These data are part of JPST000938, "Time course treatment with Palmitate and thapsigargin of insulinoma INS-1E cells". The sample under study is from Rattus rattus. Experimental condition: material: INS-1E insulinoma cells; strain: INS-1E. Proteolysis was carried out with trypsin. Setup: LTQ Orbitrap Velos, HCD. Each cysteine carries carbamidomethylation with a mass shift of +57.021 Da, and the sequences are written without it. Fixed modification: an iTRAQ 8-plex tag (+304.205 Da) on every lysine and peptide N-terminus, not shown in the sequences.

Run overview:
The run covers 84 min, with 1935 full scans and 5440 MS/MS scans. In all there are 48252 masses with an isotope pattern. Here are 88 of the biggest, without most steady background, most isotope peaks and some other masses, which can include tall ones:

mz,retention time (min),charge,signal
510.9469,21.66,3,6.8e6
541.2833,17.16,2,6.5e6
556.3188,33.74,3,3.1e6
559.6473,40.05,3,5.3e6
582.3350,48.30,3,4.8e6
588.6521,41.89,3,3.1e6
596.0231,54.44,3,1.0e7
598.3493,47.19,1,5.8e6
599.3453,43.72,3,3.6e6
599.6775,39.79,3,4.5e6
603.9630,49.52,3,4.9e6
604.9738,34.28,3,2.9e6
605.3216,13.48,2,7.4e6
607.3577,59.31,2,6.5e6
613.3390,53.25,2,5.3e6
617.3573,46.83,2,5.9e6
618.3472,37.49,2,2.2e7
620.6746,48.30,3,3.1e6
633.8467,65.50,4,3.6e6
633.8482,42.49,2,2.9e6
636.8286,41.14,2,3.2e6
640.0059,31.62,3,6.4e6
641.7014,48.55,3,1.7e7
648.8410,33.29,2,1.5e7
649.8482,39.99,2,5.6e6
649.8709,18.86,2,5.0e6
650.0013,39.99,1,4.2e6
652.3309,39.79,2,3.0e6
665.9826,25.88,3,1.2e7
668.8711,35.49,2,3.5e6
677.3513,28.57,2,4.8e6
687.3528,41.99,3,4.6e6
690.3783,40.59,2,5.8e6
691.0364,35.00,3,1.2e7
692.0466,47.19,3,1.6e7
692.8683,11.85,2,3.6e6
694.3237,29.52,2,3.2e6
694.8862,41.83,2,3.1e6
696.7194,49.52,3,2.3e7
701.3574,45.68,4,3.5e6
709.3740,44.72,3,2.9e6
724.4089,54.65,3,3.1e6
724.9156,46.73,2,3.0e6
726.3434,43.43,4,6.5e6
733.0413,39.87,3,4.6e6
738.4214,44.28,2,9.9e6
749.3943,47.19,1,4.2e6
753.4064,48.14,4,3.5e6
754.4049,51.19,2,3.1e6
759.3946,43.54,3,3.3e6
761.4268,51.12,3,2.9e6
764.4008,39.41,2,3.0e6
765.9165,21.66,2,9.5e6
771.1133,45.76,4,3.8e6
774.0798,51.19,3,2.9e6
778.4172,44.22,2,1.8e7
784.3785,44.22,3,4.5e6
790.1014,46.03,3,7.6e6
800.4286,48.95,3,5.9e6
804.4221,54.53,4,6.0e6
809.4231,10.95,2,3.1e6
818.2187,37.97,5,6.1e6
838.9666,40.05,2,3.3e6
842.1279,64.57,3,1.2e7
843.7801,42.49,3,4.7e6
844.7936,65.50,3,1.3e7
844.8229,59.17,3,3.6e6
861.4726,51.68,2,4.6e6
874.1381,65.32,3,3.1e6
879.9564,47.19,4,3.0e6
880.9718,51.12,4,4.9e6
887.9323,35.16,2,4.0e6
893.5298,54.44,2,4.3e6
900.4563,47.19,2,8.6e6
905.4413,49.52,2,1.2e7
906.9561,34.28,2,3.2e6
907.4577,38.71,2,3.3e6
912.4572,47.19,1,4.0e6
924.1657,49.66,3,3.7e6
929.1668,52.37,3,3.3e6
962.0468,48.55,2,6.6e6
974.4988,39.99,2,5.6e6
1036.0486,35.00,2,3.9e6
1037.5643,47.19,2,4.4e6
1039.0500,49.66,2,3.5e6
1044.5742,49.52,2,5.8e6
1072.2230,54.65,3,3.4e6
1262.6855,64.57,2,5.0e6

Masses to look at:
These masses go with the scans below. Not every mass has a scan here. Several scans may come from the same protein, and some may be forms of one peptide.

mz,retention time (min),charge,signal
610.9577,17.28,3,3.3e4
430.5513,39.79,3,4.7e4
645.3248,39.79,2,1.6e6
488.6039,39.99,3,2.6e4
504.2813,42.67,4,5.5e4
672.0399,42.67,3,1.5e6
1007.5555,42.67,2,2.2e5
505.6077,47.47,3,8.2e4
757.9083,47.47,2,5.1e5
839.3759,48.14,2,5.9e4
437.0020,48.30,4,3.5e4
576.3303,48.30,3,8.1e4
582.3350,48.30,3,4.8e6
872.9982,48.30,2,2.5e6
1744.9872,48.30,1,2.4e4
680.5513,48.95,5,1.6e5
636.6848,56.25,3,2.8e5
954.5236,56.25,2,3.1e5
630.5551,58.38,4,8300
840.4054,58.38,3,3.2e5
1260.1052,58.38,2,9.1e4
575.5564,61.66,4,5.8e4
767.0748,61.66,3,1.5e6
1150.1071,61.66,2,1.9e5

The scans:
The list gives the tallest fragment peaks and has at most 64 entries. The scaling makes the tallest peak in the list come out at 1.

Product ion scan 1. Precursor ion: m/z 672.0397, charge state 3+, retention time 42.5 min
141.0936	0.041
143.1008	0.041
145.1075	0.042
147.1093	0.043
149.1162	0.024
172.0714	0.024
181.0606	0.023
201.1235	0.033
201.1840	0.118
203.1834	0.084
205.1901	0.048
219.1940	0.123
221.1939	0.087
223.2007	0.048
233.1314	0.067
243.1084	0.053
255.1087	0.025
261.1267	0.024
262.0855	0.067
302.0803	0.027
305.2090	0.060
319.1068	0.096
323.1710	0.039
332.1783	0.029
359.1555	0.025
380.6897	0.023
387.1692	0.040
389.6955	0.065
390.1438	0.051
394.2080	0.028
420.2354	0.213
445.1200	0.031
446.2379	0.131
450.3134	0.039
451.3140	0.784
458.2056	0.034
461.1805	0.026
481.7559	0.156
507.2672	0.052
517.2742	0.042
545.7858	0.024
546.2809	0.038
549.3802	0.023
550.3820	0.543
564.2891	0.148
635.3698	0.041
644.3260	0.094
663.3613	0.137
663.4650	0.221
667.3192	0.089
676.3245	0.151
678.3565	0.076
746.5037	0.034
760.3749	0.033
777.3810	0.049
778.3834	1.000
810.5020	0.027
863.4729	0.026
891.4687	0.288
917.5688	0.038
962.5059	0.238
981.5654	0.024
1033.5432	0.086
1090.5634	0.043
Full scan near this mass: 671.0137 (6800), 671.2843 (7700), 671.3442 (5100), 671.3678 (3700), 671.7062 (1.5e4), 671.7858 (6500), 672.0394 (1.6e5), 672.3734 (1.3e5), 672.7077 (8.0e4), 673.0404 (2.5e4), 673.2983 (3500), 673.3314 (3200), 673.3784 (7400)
Assigned peaks: 451.3140 [y1+ +K], 550.3820 [y2+ +V], 663.4650 [y3+ +L], 810.5020 [y4+ +M(+15.99)], 981.5654 [y6+ +GN], 420.2354 [b1+ +D], 507.2672 [b2+ +S], 564.2891 [b3+ +G], 663.3613 [b4+ +V], 778.3834 [b5+ +D], 891.4687 [b6+ +I], 962.5059 [b7+ +A], 1033.5432 [b8+ +A], 1090.5634 [b9+ +G], 746.5037 [y4-CH4SO+], 917.5688 [y6-CH4SO+], 546.2809 [b3-H2O+], 760.3749 [b5-H2O+], 635.3698 [a4+], 863.4729 [a6+], 172.0714 [GN internal], 233.1314 [M(+15.99)L-CO internal], 243.1084 [AGN internal], 261.1267 [M(+15.99)L internal], 262.0855 [NM(+15.99) internal], 319.1068 [GNM(+15.99) internal], 359.1555 [SGVD internal], 390.1438 [AGNM(+15.99) internal], 305.2090 [intact tag]
Peptide candidates:
1) DSGVDIAAGNM(+15.99)LVK (confidence 99%)

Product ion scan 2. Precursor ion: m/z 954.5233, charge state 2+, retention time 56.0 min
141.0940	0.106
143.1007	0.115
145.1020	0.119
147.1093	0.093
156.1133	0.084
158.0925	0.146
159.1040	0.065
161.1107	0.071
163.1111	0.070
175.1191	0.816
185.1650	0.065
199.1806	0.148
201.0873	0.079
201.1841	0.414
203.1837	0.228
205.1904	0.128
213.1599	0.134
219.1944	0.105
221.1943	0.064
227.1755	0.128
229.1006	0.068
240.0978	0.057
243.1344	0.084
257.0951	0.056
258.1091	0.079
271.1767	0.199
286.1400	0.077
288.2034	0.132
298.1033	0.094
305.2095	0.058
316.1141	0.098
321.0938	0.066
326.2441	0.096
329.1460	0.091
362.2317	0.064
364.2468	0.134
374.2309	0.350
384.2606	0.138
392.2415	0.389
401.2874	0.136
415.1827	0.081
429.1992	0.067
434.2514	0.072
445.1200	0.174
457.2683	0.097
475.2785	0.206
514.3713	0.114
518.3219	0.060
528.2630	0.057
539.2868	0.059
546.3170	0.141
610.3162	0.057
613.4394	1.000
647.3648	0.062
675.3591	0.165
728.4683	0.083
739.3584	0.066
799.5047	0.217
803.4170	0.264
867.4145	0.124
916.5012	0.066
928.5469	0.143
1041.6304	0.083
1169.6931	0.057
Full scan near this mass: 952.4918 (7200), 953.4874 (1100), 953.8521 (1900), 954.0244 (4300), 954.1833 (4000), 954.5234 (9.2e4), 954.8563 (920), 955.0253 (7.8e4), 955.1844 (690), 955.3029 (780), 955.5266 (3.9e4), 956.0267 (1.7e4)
Assigned peaks: 175.1191 [y1+ +R], 288.2034 [y2+ +L], 401.2874 [y3+ +L], 514.3713 [y4+ +I], 613.4394 [y5+ +V], 728.4683 [y6+ +D], 799.5047 [y7+ +A], 928.5469 [y8+ +E], 1041.6304 [y9+ +I], 1169.6931 [y10+ +Q], 392.2415 [b1+ +S], 610.3162 [b3+ +M(+15.99)A], 739.3584 [b4+ +E], 867.4145 [b5+ +Q], 158.0925 [y1-NH3+], 271.1767 [y2-NH3+], 384.2606 [y3-NH3+], 475.2785 [b2-CH4SO+], 546.3170 [b3-CH4SO+], 675.3591 [b4-CH4SO+], 803.4170 [b5-CH4SO+], 916.5012 [b6-CH4SO+], 364.2468 [a1+], 185.1650 [VI-CO internal], 199.1806 [IL-CO internal], 201.0873 [AE internal], 213.1599 [VI internal], 227.1755 [IL internal], 240.0978 [EQ-H2O internal], 243.1344 [IE internal], 258.1091 [EQ internal], 286.1400 [ADV internal], 298.1033 [EAD-H2O internal], 316.1141 [EAD internal], 326.2441 [VIL internal], 329.1460 [AEQ internal], 415.1827 [EADV internal], 429.1992 [IEAD internal], 305.2095 [intact tag]
Peptide candidates:
1) SM(+15.99)AEQIEADVILLR (confidence 99%)

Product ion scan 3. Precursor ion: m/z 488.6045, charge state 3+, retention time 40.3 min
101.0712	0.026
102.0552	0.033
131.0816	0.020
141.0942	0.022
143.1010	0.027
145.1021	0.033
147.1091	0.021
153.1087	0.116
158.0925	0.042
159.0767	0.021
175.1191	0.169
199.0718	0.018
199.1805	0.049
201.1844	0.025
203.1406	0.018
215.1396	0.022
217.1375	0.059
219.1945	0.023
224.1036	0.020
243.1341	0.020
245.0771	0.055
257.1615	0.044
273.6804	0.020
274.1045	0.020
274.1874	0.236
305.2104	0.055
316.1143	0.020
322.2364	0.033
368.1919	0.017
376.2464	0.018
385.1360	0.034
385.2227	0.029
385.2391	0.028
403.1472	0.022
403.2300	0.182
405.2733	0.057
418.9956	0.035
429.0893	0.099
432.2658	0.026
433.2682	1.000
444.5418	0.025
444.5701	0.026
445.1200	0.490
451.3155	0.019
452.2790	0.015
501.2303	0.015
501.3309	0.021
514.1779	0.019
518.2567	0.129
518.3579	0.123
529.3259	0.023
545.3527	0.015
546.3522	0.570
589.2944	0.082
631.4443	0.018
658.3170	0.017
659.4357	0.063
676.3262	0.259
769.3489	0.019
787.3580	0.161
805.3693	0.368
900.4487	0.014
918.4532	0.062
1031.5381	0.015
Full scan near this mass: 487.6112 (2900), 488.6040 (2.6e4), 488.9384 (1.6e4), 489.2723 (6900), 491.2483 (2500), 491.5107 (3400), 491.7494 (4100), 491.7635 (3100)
Assigned peaks: 175.1191 [y1+ +R], 274.1874 [y2+ +V], 403.2300 [y3+ +E], 518.2567 [y4+ +D], 589.2944 [y5+ +A], 676.3262 [y6+ +S], 805.3693 [y7+ +E], 918.4532 [y8+ +I], 1031.5381 [y9+ +L], 433.2682 [b1+ +Q], 546.3522 [b2+ +L], 659.4357 [b3+ +I], 158.0925 [y1-NH3+], 257.1615 [y2-NH3+], 385.2227 [y3-H2O+], 501.2303 [y4-NH3+], 658.3170 [y6-H2O+], 787.3580 [y7-H2O+], 900.4487 [y8-H2O+], 529.3259 [b2-NH3+], 405.2733 [a1+], 518.3579 [a2+], 631.4443 [a3+], 131.0816 [SA-CO internal], 159.0767 [SA internal], 215.1396 [IE-CO internal], 243.1341 [IE internal], 245.0771 [DE internal], 274.1045 [SAD internal], 316.1143 [ADE internal], 403.1472 [ESAD internal], 101.0712 [imm Q], 102.0552 [imm E], 305.2104 [intact tag]
Peptide candidates:
1) QLIESADEVR (confidence 99%)

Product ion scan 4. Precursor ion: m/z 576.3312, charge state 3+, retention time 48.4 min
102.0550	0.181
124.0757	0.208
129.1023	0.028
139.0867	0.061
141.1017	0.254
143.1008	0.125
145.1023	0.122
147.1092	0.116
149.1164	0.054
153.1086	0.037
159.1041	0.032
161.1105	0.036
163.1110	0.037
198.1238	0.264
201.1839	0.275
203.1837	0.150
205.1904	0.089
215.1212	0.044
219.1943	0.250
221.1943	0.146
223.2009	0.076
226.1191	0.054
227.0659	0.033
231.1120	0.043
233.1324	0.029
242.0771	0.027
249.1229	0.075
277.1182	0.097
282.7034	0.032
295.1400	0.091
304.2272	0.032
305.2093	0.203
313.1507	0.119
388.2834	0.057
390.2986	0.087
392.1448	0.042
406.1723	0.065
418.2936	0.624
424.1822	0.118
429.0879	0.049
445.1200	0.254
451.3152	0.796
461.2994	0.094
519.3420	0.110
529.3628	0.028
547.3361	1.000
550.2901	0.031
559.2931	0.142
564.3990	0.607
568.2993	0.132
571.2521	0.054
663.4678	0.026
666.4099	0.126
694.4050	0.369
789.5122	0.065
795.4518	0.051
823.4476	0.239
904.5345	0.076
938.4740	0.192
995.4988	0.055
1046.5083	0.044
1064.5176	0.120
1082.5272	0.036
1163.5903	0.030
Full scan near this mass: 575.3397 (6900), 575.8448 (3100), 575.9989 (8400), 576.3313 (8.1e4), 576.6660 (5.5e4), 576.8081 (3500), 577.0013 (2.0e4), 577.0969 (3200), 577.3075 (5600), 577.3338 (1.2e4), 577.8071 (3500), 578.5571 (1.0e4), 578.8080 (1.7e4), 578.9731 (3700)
Assigned peaks: 451.3152 [y1+ +K], 564.3990 [y2+ +L], 282.7034 [y2++], 663.4678 [y3+ +V], 789.5122 [y5+ +GS(-18.01)], 904.5345 [y6+ +D], 418.2936 [b1+ +L], 547.3361 [b2+ +E], 694.4050 [b3+ +F], 823.4476 [b4+ +E], 938.4740 [b5+ +D], 995.4988 [b6+ +G], 1064.5176 [b7+ +S(-18.01)], 1163.5903 [b8+ +V], 1046.5083 [b7-H2O+], 390.2986 [a1+], 519.3420 [a2+], 666.4099 [a3+], 795.4518 [a4+], 226.1191 [GS(-18.01)V internal], 242.0771 [DGS(-18.01) internal], 249.1229 [EF-CO internal], 277.1182 [EF internal], 392.1448 [FED internal], 102.0550 [imm E], 305.2093 [intact tag]
Peptide candidates:
1) LEFEDGS(-18.01)VLK (confidence 90%)

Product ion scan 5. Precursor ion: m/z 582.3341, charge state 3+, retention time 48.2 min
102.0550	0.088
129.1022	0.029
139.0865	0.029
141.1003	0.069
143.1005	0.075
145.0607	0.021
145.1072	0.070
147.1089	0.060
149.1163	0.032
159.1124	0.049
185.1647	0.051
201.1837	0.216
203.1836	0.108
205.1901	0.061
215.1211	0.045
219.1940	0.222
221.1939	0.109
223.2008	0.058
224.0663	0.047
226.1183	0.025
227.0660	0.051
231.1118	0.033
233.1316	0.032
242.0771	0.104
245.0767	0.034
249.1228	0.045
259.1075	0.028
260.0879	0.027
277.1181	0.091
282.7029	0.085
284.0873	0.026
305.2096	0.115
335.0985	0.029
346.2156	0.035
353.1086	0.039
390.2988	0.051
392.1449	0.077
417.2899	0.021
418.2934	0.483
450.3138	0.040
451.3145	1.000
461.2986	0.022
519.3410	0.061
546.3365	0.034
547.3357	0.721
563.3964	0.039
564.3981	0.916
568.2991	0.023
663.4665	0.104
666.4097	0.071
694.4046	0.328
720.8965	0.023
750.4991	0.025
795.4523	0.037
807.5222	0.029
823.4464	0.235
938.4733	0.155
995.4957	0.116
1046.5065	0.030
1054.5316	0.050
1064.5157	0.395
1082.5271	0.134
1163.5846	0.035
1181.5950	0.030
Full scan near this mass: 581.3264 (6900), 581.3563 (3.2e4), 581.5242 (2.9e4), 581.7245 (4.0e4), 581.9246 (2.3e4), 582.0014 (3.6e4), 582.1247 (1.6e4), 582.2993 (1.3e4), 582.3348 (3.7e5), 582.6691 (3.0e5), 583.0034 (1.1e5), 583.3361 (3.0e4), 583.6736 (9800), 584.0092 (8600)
Relative to scan 4, the neutral mass is about 18.01 Da heavier. Recurring here: scan 4's b3+, b4+, b5+, b6+, y1+, y2+, y2++ and y3+. Moved by the same mass: that scan's b7+ to 1082.5271, b8+ to 1181.5950, y5+ to 807.5222.
Assigned peaks: 451.3145 [y1+ +K], 564.3981 [y2+ +L], 282.7029 [y2++], 663.4665 [y3+ +V], 750.4991 [y4+ +S], 807.5222 [y5+ +G], 418.2934 [b1+ +L], 547.3357 [b2+ +E], 694.4046 [b3+ +F], 823.4464 [b4+ +E], 938.4733 [b5+ +D], 995.4957 [b6+ +G], 1082.5271 [b7+ +S], 1181.5950 [b8+ +V], 1064.5157 [b7-H2O+], 1163.5846 [b8-H2O+], 390.2988 [a1+], 519.3410 [a2+], 666.4097 [a3+], 795.4523 [a4+], 1054.5316 [a7+], 145.0607 [GS internal], 227.0660 [ED-H2O internal], 242.0771 [DGS-H2O internal], 245.0767 [ED internal], 249.1228 [EF-CO internal], 259.1075 [EF-H2O internal], 260.0879 [DGS internal], 277.1181 [EF internal], 392.1449 [FED internal], 102.0550 [imm E], 305.2096 [intact tag]
Peptide candidates:
1) LEFEDGSVLK (confidence 99%)

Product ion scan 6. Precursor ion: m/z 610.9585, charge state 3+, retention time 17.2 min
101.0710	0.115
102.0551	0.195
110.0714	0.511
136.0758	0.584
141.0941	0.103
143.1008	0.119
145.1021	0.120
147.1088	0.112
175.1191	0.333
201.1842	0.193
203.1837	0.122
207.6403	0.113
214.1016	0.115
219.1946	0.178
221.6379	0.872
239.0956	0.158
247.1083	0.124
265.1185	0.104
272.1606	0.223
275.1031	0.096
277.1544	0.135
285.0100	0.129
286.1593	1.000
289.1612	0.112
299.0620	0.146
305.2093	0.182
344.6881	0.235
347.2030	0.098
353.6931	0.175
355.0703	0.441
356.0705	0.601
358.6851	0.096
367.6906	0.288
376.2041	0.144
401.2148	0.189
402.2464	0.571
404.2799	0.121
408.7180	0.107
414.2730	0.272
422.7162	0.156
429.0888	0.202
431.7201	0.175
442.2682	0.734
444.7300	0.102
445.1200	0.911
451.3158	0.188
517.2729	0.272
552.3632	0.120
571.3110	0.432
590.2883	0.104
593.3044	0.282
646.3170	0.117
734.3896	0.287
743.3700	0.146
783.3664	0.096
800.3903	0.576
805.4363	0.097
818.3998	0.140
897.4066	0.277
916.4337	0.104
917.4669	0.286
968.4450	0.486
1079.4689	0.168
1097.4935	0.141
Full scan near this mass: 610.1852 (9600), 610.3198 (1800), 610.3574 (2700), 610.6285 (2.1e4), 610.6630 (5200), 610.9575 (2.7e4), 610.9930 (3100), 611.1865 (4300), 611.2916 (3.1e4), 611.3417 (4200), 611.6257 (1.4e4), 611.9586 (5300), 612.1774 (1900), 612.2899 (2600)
Assigned peaks: 175.1191 [y1+ +R], 289.1612 [y3+ +GG], 916.4337 [y14+], 272.1606 [b2++ +TH], 401.2148 [b6++], 800.3903 [b20++], 110.0714 [imm H], 305.2093 [intact tag]
Peptide candidates:
1) THSGGGGGGGGGGGGGGGGGGR (confidence 60%)
2) HGSGSGQSSSYGPYR (confidence 5%)
3) none of these (confidence 35%)
Different peptides fit this precursor.

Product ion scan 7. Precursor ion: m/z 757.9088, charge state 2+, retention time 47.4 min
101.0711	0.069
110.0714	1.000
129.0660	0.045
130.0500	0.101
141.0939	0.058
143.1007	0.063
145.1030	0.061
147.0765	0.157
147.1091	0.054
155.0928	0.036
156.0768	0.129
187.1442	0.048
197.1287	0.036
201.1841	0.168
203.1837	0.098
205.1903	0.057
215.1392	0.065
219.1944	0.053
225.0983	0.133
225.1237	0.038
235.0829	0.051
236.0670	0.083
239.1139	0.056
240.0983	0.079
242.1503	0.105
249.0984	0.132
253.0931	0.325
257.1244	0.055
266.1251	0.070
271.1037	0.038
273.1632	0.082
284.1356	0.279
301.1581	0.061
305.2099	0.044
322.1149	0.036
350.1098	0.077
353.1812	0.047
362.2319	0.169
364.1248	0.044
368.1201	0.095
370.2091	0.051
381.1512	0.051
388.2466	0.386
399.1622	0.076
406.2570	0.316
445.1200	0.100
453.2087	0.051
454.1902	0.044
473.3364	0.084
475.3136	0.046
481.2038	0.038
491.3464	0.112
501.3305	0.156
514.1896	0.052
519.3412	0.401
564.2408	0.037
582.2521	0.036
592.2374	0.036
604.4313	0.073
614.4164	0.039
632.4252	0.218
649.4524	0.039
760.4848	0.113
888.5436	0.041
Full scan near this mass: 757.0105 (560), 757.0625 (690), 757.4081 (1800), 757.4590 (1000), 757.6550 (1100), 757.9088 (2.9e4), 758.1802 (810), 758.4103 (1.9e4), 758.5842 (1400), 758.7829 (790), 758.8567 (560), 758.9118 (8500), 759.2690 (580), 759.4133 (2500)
Assigned peaks: 147.0765 [y1+ +Q], 284.1356 [y2+ +H], 399.1622 [y3+ +D], 514.1896 [y4+ +D], 406.2570 [b1+ +T], 519.3412 [b2+ +L], 632.4252 [b3+ +L], 760.4848 [b4+ +Q], 888.5436 [b5+ +Q], 129.0660 [y1-H2O+], 130.0500 [y1-NH3+], 266.1251 [y2-H2O+], 381.1512 [y3-H2O+], 501.3305 [b2-H2O+], 614.4164 [b3-H2O+], 491.3464 [a2+], 604.4313 [a3+], 225.0983 [DH-CO internal], 242.1503 [LQ internal], 253.0931 [DH internal], 257.1244 [QQ internal], 368.1201 [DDH internal], 370.2091 [LQQ internal], 481.2038 [LDDH internal], 101.0711 [imm Q], 110.0714 [imm H], 305.2099 [intact tag]
Peptide candidates:
1) TLLQQLDDHQ (confidence 99%)

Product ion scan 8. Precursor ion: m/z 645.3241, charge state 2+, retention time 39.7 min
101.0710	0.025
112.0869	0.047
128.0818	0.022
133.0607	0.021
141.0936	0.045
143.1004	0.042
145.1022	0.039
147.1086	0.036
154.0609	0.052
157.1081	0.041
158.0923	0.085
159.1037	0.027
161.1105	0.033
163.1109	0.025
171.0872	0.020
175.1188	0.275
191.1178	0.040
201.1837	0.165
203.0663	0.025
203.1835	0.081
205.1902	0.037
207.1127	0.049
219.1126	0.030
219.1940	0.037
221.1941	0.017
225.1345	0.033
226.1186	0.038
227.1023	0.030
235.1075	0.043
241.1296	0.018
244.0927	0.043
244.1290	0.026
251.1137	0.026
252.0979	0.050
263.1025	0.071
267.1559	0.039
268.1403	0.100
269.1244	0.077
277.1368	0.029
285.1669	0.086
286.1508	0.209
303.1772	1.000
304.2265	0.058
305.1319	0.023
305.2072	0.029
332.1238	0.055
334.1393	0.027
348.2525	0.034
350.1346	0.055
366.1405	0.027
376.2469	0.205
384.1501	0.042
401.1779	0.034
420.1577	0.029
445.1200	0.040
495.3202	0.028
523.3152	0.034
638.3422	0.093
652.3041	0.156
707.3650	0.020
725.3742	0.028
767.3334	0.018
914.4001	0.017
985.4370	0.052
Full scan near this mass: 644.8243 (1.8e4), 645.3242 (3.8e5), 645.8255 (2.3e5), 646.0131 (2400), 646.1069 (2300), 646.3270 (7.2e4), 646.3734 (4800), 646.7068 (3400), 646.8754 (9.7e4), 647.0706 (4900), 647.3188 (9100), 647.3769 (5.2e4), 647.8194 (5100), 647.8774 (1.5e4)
Assigned peaks: 175.1188 [y1+ +R], 303.1772 [y2+ +Q], 652.3041 [y5+ +SFD], 767.3334 [y6+ +D], 914.4001 [y7+ +F], 376.2469 [b1+ +A], 523.3152 [b2+ +F], 638.3422 [b3+ +D], 725.3742 [b4+ +S], 157.1081 [y1-H2O+], 158.0923 [y1-NH3+], 285.1669 [y2-H2O+], 286.1508 [y2-NH3+], 401.1779 [y3-NH3+], 707.3650 [b4-H2O+], 348.2525 [a1+], 495.3202 [a2+], 203.0663 [DS internal], 207.1127 [SF-CO internal], 235.1075 [SF internal], 244.0927 [DQ internal], 263.1025 [FD internal], 332.1238 [FDS-H2O internal], 350.1346 [FDS internal], 101.0710 [imm Q], 112.0869 [imm R-NH3], 305.2072 [intact tag]
Peptide candidates:
1) AFDSFDQR (confidence 99%)

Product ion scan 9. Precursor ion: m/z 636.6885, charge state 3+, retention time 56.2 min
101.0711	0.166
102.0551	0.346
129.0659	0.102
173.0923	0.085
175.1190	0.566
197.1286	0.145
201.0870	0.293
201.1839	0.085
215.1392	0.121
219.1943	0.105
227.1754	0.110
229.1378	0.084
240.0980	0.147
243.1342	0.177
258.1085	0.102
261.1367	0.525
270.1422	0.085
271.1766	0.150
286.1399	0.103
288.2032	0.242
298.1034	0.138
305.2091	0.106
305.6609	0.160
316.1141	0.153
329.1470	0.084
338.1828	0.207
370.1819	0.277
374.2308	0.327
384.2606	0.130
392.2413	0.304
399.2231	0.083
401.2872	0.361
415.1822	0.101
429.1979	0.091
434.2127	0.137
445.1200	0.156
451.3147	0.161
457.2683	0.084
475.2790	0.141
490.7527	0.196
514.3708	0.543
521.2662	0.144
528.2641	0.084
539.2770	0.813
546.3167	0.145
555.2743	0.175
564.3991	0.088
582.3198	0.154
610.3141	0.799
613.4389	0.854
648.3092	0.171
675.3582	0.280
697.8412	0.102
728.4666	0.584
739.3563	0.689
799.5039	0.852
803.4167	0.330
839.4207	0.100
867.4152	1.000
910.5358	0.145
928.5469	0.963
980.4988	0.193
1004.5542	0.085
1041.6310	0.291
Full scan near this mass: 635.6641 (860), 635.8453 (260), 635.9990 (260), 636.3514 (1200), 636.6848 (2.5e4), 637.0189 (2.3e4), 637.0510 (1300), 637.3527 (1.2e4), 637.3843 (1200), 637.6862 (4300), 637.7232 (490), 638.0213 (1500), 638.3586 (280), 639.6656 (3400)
The same neutral mass as scan 2, in a different charge state and at about the same time. Recurring here: that scan's y2+, y3+, y4+, y5+, y6+, y7+, y8+ and y9+.
Assigned peaks: 175.1190 [y1+ +R], 288.2032 [y2+ +L], 401.2872 [y3+ +L], 514.3708 [y4+ +I], 613.4389 [y5+ +V], 728.4666 [y6+ +D], 799.5039 [y7+ +A], 928.5469 [y8+ +E], 1041.6310 [y9+ +I], 392.2413 [b1+ +S], 539.2770 [b2+ +M(+15.99)], 610.3141 [b3+ +A], 739.3563 [b4+ +E], 867.4152 [b5+ +Q], 980.4988 [b6+ +I], 271.1766 [y2-NH3+], 384.2606 [y3-NH3+], 910.5358 [y8-H2O+], 475.2790 [b2-CH4SO+], 521.2662 [b2-H2O+], 546.3167 [b3-CH4SO+], 675.3582 [b4-CH4SO+], 803.4167 [b5-CH4SO+], 582.3198 [a3+], 839.4207 [a5+], 173.0923 [AE-CO internal], 201.0870 [AE internal], 215.1392 [IE-CO internal], 227.1754 [IL internal], 240.0980 [EQ-H2O internal], 243.1342 [IE internal], 258.1085 [EQ internal], 286.1399 [ADV internal], 298.1034 [EAD-H2O internal], 316.1141 [EAD internal], 329.1470 [AEQ internal], 399.2231 [ADVI internal], 415.1822 [EADV internal], 429.1979 [IEAD internal], 101.0711 [imm Q], 102.0551 [imm E], 305.2091 [intact tag]
Peptide candidates:
1) SM(+15.99)AEQIEADVILLR (confidence 90%)

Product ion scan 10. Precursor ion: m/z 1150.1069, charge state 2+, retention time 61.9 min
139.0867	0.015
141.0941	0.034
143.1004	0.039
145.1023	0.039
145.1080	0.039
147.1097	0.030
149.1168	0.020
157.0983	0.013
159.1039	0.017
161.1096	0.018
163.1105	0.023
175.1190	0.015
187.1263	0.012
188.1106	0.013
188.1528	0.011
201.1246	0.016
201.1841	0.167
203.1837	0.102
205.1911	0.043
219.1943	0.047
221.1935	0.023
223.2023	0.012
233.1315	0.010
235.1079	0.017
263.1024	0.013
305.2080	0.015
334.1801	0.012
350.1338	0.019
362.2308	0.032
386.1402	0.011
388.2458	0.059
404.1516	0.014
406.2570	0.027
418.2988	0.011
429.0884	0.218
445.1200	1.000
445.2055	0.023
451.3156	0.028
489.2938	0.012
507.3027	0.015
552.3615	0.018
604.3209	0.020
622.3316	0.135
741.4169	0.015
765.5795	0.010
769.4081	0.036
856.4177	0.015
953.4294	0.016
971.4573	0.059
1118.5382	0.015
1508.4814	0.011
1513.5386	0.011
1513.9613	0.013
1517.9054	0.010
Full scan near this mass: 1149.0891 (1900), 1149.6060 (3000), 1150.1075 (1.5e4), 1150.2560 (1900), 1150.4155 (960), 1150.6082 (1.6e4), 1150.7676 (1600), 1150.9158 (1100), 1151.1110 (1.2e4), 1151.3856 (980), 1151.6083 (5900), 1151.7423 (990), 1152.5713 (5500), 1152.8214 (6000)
Assigned peaks: 451.3156 [y1+ +K], 552.3615 [y2+ +T], 406.2570 [b1+ +T], 507.3027 [b2+ +T], 622.3316 [b3+ +D], 769.4081 [b4+ +F], 856.4177 [b5+ +S], 971.4573 [b6+ +D], 1118.5382 [b7+ +F], 489.2938 [b2-H2O+], 604.3209 [b3-H2O+], 305.2080 [intact tag]
Peptide candidates:
1) TTDFSDFLSIVGCTK (confidence 90%)

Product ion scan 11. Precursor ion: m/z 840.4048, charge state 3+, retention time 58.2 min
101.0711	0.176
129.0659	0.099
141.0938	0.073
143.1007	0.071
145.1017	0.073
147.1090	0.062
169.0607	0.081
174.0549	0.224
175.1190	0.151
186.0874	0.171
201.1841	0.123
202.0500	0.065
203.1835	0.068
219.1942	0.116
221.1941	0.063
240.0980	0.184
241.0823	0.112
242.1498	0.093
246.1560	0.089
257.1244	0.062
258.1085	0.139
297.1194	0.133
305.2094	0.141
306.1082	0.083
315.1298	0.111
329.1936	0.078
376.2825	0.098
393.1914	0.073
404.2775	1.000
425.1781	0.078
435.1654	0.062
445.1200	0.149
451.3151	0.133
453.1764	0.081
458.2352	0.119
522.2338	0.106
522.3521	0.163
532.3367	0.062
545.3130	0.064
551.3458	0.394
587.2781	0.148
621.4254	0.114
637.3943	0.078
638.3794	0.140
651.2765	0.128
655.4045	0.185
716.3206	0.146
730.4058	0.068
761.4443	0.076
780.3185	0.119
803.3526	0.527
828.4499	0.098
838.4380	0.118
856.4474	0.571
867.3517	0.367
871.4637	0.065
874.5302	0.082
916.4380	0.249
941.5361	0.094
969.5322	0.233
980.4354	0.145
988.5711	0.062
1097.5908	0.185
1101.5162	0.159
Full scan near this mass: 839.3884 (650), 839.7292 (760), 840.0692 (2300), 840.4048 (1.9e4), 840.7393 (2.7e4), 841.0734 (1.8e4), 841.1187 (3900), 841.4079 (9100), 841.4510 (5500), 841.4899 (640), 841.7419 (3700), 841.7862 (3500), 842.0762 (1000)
Assigned peaks: 175.1190 [y1+ +R], 246.1560 [y2+ +A], 393.1914 [y3+ +M(+15.99)], 522.2338 [y4+ +E], 651.2765 [y5+ +E], 780.3185 [y6+ +E], 867.3517 [y7+ +S], 980.4354 [y8+ +L], 404.2775 [b1+ +V], 551.3458 [b2+ +F], 638.3794 [b3+ +S], 856.4474 [b4+ +W(+31.99)], 969.5322 [b5+ +L], 1097.5908 [b6+ +Q], 329.1936 [y3-CH4SO+], 458.2352 [y4-CH4SO+], 587.2781 [y5-CH4SO+], 716.3206 [y6-CH4SO+], 803.3526 [y7-CH4SO+], 425.1781 [y7-H2O++], 916.4380 [y8-CH4SO+], 1101.5162 [y10-CH4SO+], 838.4380 [b4-H2O+], 376.2825 [a1+], 828.4499 [a4+], 941.5361 [a5+], 186.0874 [GQ internal], 240.0980 [QE-H2O internal], 242.1498 [LQ internal], 257.1244 [QQ internal], 258.1085 [QE internal], 297.1194 [QEG-H2O internal], 306.1082 [SW(+31.99) internal], 315.1298 [QEG internal], 435.1654 [FSW(+31.99)-H2O internal], 453.1764 [FSW(+31.99) internal], 101.0711 [imm Q], 305.2094 [intact tag]
Peptide candidates:
1) VFSW(+31.99)LQQEGQLSEEEM(+15.99)AR (confidence 90%)

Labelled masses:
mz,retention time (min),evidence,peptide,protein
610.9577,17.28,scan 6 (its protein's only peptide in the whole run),THSGGGGGGGGGGGGGGGGGGR (uncertain),"Tra2a, if the peptide is right (rests on one peptide)"
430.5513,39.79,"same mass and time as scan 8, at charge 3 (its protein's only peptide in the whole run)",AFDSFDQR,Habp4 (rests on one peptide)
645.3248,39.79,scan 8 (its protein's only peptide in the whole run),AFDSFDQR,Habp4 (rests on one peptide)
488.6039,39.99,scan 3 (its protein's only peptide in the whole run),QLIESADEVR,Taf1 (rests on one peptide)
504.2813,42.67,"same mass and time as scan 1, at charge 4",DSGVDIAAGNM(+15.99)LVK,Gart
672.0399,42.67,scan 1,DSGVDIAAGNM(+15.99)LVK,Gart
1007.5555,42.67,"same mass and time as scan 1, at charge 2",DSGVDIAAGNM(+15.99)LVK,Gart
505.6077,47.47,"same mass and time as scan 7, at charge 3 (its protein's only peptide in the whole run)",TLLQQLDDHQ,Prpf40b (rests on one peptide)
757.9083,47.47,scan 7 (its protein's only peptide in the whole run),TLLQQLDDHQ,Prpf40b (rests on one peptide)
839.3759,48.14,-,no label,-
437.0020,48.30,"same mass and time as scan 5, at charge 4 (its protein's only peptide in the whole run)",LEFEDGSVLK,Uchl1 (rests on one peptide)
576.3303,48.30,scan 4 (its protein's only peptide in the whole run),LEFEDGS(-18.01)VLK,Uchl1 (rests on one peptide)
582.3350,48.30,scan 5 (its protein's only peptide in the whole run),LEFEDGSVLK,Uchl1 (rests on one peptide)
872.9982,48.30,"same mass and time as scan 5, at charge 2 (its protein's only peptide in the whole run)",LEFEDGSVLK,Uchl1 (rests on one peptide)
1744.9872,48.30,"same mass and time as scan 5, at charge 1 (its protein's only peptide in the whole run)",LEFEDGSVLK,Uchl1 (rests on one peptide)
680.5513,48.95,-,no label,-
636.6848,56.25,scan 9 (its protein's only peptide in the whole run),SM(+15.99)AEQIEADVILLR,Gtpbp1 (rests on one peptide)
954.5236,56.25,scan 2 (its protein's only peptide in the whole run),SM(+15.99)AEQIEADVILLR,Gtpbp1 (rests on one peptide)
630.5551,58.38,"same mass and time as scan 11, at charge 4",VFSW(+31.99)LQQEGQLSEEEM(+15.99)AR,Gart
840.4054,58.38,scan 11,VFSW(+31.99)LQQEGQLSEEEM(+15.99)AR,Gart
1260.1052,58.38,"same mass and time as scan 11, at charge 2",VFSW(+31.99)LQQEGQLSEEEM(+15.99)AR,Gart
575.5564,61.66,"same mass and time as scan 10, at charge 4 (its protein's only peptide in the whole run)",TTDFSDFLSIVGCTK,Chordc1 (rests on one peptide)
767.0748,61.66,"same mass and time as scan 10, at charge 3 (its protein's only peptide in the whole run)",TTDFSDFLSIVGCTK,Chordc1 (rests on one peptide)
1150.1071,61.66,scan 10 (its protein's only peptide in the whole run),TTDFSDFLSIVGCTK,Chordc1 (rests on one peptide)

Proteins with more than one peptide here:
- Scans 1 and 11: 2 peptides of Trifunctional purine biosynthetic protein adenosine-3 (Gart, A6JLG8, Rattus norvegicus). These scans cover residues 439-452 and 712-729 of its 1010 residues.